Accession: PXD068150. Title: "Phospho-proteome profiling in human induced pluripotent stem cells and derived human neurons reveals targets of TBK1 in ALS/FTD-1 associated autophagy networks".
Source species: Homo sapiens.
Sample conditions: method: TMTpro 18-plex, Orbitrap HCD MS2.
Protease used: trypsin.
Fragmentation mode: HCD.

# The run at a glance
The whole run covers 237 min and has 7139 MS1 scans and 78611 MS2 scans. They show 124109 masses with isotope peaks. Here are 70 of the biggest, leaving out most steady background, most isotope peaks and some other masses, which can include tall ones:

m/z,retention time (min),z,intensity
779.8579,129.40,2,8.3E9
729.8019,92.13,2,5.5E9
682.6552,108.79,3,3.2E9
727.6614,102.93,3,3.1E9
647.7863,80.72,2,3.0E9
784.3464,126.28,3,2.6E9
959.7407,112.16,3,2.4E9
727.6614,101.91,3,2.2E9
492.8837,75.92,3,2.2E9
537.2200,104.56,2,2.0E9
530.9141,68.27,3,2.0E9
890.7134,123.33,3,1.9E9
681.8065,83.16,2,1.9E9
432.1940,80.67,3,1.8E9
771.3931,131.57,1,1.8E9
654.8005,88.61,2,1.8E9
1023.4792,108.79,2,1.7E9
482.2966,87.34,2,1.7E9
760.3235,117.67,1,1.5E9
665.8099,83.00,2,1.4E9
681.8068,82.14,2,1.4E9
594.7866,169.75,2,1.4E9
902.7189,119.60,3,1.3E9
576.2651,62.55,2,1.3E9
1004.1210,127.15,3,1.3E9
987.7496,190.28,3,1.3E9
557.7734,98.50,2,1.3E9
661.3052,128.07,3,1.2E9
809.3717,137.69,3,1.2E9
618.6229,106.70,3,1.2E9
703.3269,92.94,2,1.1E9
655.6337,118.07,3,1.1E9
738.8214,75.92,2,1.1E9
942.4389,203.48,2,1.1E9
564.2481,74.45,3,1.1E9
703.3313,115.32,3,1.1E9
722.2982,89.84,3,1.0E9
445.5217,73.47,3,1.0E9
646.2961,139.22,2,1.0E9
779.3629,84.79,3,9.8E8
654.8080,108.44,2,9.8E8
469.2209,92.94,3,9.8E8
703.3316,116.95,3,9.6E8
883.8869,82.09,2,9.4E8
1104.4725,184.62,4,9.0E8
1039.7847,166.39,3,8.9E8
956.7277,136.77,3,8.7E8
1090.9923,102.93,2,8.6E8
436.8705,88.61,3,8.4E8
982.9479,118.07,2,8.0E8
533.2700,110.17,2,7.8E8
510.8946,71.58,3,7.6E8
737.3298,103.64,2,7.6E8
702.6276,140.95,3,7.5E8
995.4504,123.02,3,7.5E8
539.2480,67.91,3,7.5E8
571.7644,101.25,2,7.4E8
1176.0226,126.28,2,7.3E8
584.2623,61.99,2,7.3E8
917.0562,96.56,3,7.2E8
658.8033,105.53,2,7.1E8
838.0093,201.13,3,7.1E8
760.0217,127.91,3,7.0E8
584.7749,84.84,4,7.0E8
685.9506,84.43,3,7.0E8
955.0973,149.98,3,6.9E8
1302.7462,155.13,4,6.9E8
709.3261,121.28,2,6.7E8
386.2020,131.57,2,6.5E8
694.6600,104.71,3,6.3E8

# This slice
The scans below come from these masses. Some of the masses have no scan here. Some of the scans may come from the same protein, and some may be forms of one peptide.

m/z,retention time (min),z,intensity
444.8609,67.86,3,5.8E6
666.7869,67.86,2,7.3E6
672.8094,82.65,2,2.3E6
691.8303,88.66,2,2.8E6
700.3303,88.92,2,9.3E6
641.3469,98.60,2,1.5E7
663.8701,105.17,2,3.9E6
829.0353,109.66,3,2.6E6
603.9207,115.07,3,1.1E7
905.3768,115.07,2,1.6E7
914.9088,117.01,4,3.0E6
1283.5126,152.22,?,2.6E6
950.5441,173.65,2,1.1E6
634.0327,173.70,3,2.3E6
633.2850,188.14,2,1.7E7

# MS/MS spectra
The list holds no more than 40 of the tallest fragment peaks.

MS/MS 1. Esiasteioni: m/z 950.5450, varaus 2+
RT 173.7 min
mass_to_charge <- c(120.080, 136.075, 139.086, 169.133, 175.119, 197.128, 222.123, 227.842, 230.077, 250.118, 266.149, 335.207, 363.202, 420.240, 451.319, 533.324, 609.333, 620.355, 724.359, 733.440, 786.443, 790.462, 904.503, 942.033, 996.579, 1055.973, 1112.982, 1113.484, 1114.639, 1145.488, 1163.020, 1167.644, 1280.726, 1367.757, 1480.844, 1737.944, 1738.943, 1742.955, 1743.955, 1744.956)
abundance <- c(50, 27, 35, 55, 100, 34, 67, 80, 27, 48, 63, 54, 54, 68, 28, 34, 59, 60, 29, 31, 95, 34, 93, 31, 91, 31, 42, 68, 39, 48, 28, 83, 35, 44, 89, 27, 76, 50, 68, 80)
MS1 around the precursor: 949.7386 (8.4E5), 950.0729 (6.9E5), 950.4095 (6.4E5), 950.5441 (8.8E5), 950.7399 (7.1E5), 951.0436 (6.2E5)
Candidate: (tmtpro)-DLSIGNPIPTVVSGAR
P(correct): 99%
Other possibilities: nothing close
Peak annotations:
175.12  y1
786.44  y8
904.50  b6
996.58  y10
1480.84  y15
1167.64  y12
420.24  b1
620.36  b3
1367.76  y14
1114.64  b8
1280.73  y13
790.46  b5
533.32  b2
942.03  prec-NH3²⁺
733.44  b4

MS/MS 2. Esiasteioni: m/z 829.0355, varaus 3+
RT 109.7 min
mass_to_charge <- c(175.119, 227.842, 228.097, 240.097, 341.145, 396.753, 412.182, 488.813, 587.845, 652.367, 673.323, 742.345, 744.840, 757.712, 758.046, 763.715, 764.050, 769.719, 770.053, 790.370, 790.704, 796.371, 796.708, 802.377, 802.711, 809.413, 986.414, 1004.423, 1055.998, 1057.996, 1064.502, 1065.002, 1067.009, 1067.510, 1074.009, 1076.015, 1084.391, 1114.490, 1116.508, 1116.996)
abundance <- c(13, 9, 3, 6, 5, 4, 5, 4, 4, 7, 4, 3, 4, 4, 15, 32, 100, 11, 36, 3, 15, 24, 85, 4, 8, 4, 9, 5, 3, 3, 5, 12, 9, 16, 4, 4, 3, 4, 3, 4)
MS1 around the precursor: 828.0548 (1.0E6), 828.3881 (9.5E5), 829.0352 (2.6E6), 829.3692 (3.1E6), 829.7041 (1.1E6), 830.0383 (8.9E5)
Candidate: (ac)-ASGTASRS(ph)EDEES(ph)LAGQK(tmtpro)R
P(correct): 60%
Other possibilities: (ac)-ASGT(ph)ASRSEDEES(ph)LAGQK(tmtpro)R 15%; (ac)-AS(ph)GTASRSEDEES(ph)LAGQK(tmtpro)R 5%; (ac)-ASGTAS(ph)RSEDEES(ph)LAGQK(tmtpro)R 5%
Peak annotations, assuming the first:
796.37  prec-H3PO4³⁺
175.12  y1
986.41  b10-H3PO4
652.37  y9-H3PO4²⁺
240.10  b3-H2O
341.15  b4-H2O
412.18  b5-H2O
587.85  y8-H3PO4²⁺
673.32  b7
1114.49  y16²⁺
396.75  y4²⁺
488.81  y6²⁺
1084.39  b10
742.35  b8-H3PO4

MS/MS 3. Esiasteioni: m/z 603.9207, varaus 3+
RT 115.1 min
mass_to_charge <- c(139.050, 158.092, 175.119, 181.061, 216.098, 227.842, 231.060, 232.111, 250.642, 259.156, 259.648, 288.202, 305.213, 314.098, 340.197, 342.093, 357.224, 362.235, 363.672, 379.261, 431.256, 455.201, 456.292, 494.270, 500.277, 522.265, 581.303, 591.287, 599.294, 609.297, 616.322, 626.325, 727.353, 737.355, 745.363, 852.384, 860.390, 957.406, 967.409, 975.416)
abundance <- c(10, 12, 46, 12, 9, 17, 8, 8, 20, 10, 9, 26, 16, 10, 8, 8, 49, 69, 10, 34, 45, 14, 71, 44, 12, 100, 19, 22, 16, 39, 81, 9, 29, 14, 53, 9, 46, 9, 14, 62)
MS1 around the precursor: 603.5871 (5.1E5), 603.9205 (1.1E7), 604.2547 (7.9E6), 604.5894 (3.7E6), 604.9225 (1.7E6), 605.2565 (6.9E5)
Candidate: (tmtpro)-GC(cam)SQDDEC(cam)VS(ph)LR
P(correct): 99%
Other possibilities: nothing close
Peak annotations:
522.27  b2
616.32  y5-H3PO4
456.29  y4-H3PO4
362.24  b1
975.42  y8-H3PO4
745.36  y6-H3PO4
357.22  y3-H3PO4
860.39  y7-H3PO4
175.12  y1
494.27  a2
609.30  b3
288.20  y2
591.29  b3-H2O
581.30  a3
305.21  whole tag
737.36  b4
967.41  b6
455.20  y3
158.09  y1-NH3
852.38  b5
216.10  internal SQ
231.06  internal DD

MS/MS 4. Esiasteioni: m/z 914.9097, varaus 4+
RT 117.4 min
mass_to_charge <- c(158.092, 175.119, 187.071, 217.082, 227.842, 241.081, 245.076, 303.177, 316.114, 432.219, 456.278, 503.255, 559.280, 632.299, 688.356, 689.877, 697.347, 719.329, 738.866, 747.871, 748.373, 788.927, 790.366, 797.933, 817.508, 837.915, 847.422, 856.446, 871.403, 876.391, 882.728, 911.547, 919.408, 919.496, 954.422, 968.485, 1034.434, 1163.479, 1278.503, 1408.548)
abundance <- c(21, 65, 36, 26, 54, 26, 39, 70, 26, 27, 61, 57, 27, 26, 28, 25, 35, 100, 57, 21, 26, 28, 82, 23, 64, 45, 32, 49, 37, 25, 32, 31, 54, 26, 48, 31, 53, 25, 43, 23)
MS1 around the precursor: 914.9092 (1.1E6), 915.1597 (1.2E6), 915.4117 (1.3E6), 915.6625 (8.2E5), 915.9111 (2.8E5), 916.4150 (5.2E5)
Candidate: (tmtpro)-RRPGAS(ph)PTGETPTIEEGEEDEDEASEAEGAR
P(correct): 98%
Other possibilities: nothing close
Peak annotations:
719.33  y7
790.37  y8
303.18  y3
175.12  y1
456.28  b6-H3PO4²⁺
503.26  y5
738.87  b11-H2O²⁺
919.41  y9
1034.43  y10
837.92  b13-H2O²⁺
1278.50  y12
245.08  internal ED
187.07  internal GE
697.35  b10²⁺
911.55  b6-H3PO4
432.22  y4
316.11  internal EEG
632.30  y6
217.08  internal SE
748.37  b11²⁺+i
1163.48  y11
797.93  b13-H3PO4²⁺
158.09  y1-NH3
747.87  b11²⁺

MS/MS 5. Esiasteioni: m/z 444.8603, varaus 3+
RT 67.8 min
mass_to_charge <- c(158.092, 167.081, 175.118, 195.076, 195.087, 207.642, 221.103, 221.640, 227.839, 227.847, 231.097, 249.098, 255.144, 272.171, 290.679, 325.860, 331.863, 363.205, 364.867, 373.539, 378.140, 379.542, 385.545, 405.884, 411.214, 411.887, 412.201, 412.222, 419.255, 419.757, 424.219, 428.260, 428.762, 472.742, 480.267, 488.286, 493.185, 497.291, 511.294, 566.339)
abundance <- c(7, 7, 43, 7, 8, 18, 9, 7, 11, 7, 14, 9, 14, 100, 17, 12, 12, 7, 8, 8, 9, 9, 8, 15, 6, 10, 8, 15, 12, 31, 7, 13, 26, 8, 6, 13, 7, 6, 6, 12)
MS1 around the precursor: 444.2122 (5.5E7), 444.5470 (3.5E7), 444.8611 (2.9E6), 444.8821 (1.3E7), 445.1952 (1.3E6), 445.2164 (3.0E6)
Candidate: (tmtpro)-HS(ph)PSTS(ph)PR
P(correct): 70%
Other possibilities: (tmtpro)-HSPS(ph)TS(ph)PR 10%; (tmtpro)-HS(ph)PS(ph)TSPR 10%
Peak annotations, assuming the first:
272.17  y2
175.12  y1
255.14  y2-NH3
412.20  prec-H3PO4³⁺
221.64  b1²⁺
158.09  y1-NH3
511.29  b2-H3PO4

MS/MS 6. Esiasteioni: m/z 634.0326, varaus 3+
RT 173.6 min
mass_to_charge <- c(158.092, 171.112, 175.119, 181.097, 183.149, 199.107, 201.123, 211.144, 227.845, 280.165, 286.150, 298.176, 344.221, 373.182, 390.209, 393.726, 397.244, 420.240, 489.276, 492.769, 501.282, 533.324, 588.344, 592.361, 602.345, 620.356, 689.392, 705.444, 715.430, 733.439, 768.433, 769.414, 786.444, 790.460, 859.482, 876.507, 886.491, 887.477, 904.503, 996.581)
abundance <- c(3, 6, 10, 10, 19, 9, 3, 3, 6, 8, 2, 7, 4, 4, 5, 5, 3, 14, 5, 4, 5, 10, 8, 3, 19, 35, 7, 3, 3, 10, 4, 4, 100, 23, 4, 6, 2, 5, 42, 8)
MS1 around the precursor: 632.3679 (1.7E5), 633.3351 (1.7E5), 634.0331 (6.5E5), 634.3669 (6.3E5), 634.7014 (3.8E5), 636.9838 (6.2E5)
The same neutral mass as scan 1, at another charge and at about the same time. Recurring here: scan 1's b2, b3, b4, b5, b6, y1, y8 and y10.
Candidate: (tmtpro)-DLSIGNPIPTVVSGAR
P(correct): 99%
Other possibilities: nothing close
Peak annotations:
786.44  y8
904.50  b6
620.36  b3
790.46  b5
183.15  internal PI-CO
602.35  b3-H2O
420.24  b1
533.32  b2
733.44  b4
181.10  internal PT-H2O
175.12  y1
199.11  internal PT
280.17  internal PTV-H2O
588.34  y6
996.58  y10
689.39  y7
298.18  internal PTV
876.51  a6
171.11  internal IG
489.28  y5
887.48  b6-NH3
390.21  y4
393.73  y8²⁺
769.41  y8-NH3
768.43  y8-H2O
373.18  y4-NH3
715.43  b4-H2O
705.44  a4
592.36  a3
397.24  internal PTVV
201.12  internal LS
211.14  internal PI
158.09  y1-NH3
886.49  b6-H2O
286.15  y3-NH3

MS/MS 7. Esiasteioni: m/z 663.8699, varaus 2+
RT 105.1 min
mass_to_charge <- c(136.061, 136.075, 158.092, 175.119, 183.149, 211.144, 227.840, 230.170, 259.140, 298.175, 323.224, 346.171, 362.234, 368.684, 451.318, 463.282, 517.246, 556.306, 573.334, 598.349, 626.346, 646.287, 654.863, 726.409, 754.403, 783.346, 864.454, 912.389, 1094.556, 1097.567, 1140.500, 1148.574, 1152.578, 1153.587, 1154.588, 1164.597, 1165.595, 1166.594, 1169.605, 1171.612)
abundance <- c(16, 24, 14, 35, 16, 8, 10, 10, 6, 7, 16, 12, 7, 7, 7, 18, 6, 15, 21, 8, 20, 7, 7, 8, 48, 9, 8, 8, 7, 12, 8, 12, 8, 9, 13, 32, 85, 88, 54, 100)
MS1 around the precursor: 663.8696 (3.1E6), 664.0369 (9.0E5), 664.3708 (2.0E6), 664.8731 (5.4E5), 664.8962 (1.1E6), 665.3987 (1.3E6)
Candidate: (tmtpro)-GTYQPLSTR
P(correct): 99%
Other possibilities: nothing close
Peak annotations:
754.40  b4
175.12  y1
136.08  immonium Y
573.33  y5
626.35  b3
463.28  b2
556.31  y5-NH3
158.09  y1-NH3
346.17  y3-NH3
598.35  a3
864.45  y7
726.41  a4
298.18  internal PLS
654.86  prec-H2O²⁺
362.23  b1
259.14  y2-NH3

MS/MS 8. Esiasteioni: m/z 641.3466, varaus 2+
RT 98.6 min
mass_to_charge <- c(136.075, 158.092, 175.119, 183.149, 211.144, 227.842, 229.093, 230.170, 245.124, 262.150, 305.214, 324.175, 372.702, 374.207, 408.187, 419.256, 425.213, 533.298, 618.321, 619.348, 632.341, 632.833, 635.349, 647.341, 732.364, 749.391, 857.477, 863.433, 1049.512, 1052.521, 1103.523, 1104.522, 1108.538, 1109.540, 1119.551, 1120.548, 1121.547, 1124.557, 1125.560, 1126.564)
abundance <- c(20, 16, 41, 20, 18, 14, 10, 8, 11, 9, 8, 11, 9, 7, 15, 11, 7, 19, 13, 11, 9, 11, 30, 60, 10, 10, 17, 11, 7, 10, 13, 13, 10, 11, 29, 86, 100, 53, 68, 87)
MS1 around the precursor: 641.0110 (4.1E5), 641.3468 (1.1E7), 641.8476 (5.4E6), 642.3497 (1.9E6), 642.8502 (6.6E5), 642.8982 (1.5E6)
Candidate: (tmtpro)-NNNPLYSR
P(correct): 99%
Other possibilities: nothing close
Peak annotations:
647.34  b3
175.12  y1
635.35  y5
136.08  immonium Y
533.30  b2
857.48  b5
158.09  y1-NH3
408.19  y3-NH3
618.32  y5-NH3
632.83  prec-NH3²⁺
419.26  b1
863.43  y7
245.12  y2-NH3
619.35  a3
749.39  y6
732.36  y6-NH3
632.34  prec-H2O²⁺
262.15  y2
305.21  whole tag
425.21  y3
374.21  internal PLY

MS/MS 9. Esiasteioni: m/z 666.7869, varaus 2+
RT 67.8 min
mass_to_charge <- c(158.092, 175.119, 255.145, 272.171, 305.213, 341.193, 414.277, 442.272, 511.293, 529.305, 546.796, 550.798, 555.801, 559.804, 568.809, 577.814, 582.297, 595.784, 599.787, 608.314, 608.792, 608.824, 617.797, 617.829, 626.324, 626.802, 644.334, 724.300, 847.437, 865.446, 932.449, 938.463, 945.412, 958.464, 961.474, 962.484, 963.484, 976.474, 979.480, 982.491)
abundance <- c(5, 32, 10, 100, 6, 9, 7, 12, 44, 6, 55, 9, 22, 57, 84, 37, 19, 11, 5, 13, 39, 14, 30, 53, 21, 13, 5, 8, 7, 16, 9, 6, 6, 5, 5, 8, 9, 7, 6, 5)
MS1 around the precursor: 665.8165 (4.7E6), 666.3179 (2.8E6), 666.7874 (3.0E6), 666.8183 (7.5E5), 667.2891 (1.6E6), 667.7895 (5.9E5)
Candidate: (tmtpro)-HS(ph)PSTS(ph)PR
P(correct): 95%
Other possibilities: nothing close
Peak annotations:
272.17  y2
511.29  b2-H3PO4
175.12  y1
617.80  prec-H3PO4²⁺
626.32  y6-H3PO4
442.27  b1
255.15  y2-NH3
341.19  y3-H3PO4
724.30  y6
414.28  a1
305.21  whole tag
158.09  y1-NH3

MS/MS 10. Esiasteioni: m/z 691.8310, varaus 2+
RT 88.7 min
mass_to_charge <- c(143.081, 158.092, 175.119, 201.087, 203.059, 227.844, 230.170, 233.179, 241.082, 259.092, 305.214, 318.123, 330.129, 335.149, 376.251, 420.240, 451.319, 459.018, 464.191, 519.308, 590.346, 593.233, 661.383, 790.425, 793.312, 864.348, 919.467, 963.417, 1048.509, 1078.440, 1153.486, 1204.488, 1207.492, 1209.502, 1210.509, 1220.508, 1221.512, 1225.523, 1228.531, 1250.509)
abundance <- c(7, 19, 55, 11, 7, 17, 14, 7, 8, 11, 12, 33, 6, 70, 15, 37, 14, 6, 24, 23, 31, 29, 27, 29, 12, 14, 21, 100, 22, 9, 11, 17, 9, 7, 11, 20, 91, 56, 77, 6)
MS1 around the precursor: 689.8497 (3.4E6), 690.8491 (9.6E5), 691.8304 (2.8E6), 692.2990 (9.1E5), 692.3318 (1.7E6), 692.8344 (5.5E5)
Candidate: (tmtpro)-DVAAEEEC(cam)R
P(correct): 99%
Other possibilities: nothing close
Peak annotations:
963.42  y8
335.15  y2
175.12  y1
420.24  b1
318.12  y2-NH3
590.35  b3
790.43  b5
593.23  y4
661.38  b4
464.19  y3
519.31  b2
1048.51  b7
919.47  b6
158.09  y1-NH3
864.35  y7
305.21  whole tag
793.31  y6
201.09  internal AE
259.09  internal EE
241.08  internal EE-H2O
143.08  internal AA
330.13  internal AEE

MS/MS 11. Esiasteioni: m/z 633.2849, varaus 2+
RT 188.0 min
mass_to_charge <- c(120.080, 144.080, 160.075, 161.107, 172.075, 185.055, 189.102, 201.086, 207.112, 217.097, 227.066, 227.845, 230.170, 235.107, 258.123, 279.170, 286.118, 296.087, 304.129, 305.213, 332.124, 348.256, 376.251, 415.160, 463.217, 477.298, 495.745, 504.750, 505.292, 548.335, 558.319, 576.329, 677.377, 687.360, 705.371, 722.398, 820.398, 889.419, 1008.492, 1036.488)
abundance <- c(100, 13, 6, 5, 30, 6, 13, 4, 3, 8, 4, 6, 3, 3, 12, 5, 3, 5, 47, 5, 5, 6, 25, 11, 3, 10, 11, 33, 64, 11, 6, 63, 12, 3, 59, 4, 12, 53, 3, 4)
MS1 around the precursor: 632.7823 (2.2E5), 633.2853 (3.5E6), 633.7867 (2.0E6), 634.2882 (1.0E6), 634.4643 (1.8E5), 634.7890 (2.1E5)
Candidate: (tmtpro)-AEAEDS(ph)FL
P(correct): 99%
Other possibilities: nothing close
Peak annotations:
120.08  immonium F
505.29  b2
576.33  b3
705.37  b4
889.42  b6-H3PO4
376.25  b1
677.38  a4
820.40  b5
548.34  a3
477.30  a2
348.26  a1
558.32  b3-H2O
305.21  whole tag
279.17  y2
201.09  internal EA
1036.49  b7-H3PO4
463.22  y4-H3PO4
687.36  b4-H2O

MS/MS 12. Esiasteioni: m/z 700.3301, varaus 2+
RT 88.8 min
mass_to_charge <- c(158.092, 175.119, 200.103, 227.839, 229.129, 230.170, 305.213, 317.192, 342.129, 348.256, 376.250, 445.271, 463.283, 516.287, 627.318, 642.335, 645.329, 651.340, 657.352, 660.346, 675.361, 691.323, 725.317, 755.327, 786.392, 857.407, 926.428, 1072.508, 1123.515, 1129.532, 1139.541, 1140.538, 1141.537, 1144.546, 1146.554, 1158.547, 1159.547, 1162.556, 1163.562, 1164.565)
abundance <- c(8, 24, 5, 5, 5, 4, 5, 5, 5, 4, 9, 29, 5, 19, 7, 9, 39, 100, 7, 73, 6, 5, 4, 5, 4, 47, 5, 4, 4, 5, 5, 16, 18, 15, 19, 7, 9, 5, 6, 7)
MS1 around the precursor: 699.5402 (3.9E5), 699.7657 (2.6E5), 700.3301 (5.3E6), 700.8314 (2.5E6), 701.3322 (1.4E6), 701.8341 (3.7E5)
Candidate: (tmtpro)-AS(ph)PDEAQAAR
P(correct): 99%
Other possibilities: nothing close
Peak annotations:
651.34  prec-H3PO4²⁺
857.41  y8
645.33  y6
445.27  b2-H3PO4
175.12  y1
516.29  y5
376.25  b1
158.09  y1-NH3
657.35  b4-H3PO4
627.32  y6-H2O
755.33  b4
691.32  prec-H2O²⁺
229.13  y2-NH3
317.19  y3
305.21  whole tag
342.13  internal PDE
926.43  y9-H3PO4
200.10  internal AQ
786.39  b5-H3PO4
348.26  a1

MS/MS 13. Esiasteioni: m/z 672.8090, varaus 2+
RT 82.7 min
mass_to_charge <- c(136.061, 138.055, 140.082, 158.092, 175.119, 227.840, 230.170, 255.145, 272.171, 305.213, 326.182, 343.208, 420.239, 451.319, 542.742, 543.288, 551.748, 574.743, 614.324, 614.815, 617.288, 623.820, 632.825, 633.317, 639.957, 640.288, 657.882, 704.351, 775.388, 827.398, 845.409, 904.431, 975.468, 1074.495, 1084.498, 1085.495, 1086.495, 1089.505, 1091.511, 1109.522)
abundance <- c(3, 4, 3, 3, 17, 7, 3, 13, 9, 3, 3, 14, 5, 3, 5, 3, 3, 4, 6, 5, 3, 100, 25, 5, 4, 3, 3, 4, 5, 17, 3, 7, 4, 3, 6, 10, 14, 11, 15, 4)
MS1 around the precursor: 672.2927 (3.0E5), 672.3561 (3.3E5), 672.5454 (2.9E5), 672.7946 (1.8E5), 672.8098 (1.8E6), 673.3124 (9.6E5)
Candidate: (tmtpro)-DSGS(ph)AAEAPR
P(correct): 70%
Other possibilities: (tmtpro)-DS(ph)GSAAEAPR 25%
Peak annotations, assuming the first:
623.82  prec-H3PO4²⁺
827.40  y9-H3PO4
175.12  y1
343.21  y3
255.15  y2-NH3
272.17  y2
904.43  b7-H3PO4
614.32  y6
633.32  b4-H3PO4
775.39  b6-H3PO4
420.24  b1
704.35  b5-H3PO4
975.47  b8-H3PO4
326.18  y3-NH3
158.09  y1-NH3
305.21  whole tag
543.29  y5

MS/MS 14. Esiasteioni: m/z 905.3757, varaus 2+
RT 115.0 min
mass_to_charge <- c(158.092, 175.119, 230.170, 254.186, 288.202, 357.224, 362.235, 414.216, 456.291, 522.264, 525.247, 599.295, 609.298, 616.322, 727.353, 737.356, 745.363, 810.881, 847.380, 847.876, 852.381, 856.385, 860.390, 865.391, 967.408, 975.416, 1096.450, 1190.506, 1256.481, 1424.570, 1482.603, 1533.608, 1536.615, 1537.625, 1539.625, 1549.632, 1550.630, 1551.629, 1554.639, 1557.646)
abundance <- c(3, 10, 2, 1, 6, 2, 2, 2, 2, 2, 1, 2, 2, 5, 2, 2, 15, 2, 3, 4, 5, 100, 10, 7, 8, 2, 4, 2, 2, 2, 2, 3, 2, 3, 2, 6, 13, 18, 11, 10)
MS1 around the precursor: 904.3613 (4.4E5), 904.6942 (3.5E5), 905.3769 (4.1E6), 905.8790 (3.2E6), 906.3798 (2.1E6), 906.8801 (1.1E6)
Same neutral mass as scan 3, in a different charge state and at about the same time. Recurring here: scan 3's b1, b2, b3, b4, b5, b6, y1 and y2.
Candidate: (tmtpro)-GC(cam)SQDDEC(cam)VS(ph)LR
P(correct): 99%
Other possibilities: nothing close
Peak annotations:
856.39  prec-H3PO4²⁺
745.36  y6-H3PO4
860.39  y7-H3PO4
175.12  y1
967.41  b6
288.20  y2
616.32  y5-H3PO4
852.38  b5
1096.45  b7
158.09  y1-NH3
456.29  y4-H3PO4
357.22  y3-H3PO4
522.26  b2
1424.57  b10-H3PO4
1256.48  b8
1190.51  y10-H3PO4
362.24  b1
975.42  y8-H3PO4
737.36  b4
609.30  b3

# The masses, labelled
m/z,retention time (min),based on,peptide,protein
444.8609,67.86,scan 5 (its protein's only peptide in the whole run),(tmtpro)-HS(ph)PSTS(ph)PR (site uncertain),NFATC1 (rests on one peptide)
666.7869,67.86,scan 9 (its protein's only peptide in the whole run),(tmtpro)-HS(ph)PSTS(ph)PR,NFATC1 (rests on one peptide)
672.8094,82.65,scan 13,(tmtpro)-DSGS(ph)AAEAPR (site uncertain),SCAF4
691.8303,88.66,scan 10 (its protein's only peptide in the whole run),(tmtpro)-DVAAEEEC(cam)R,ZC3H7A (rests on one peptide)
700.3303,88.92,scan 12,(tmtpro)-AS(ph)PDEAQAAR,DLGAP1
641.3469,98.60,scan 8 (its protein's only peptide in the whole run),(tmtpro)-NNNPLYSR,NCAPH2 (rests on one peptide)
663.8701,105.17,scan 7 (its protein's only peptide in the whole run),(tmtpro)-GTYQPLSTR,WDR46 (rests on one peptide)
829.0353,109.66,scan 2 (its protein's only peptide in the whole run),(ac)-ASGTASRS(ph)EDEES(ph)LAGQK(tmtpro)R (site uncertain),MCRS1 (rests on one peptide)
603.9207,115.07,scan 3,(tmtpro)-GC(cam)SQDDEC(cam)VS(ph)LR,DLGAP1
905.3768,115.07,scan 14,(tmtpro)-GC(cam)SQDDEC(cam)VS(ph)LR,DLGAP1
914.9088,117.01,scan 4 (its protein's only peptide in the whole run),(tmtpro)-RRPGAS(ph)PTGETPTIEEGEEDEDEASEAEGAR,SLC4A2 (rests on one peptide)
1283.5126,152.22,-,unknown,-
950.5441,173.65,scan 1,(tmtpro)-DLSIGNPIPTVVSGAR,SCAF4
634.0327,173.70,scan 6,(tmtpro)-DLSIGNPIPTVVSGAR,SCAF4
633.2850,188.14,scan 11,(tmtpro)-AEAEDS(ph)FL,PDGFRB

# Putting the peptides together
- Scans 1, 6 and 13: 2 peptides of SR-related and CTD-associated factor 4 (SCAF4, O95104). These scans cover residues 778-793 and 1138-1147 of its 1147 residues.
- Scans 3, 12 and 14: 2 peptides of Disks large-associated protein 1 (DLGAP1, O14490). These scans cover residues 168-177 and 501-512 of its 977 residues.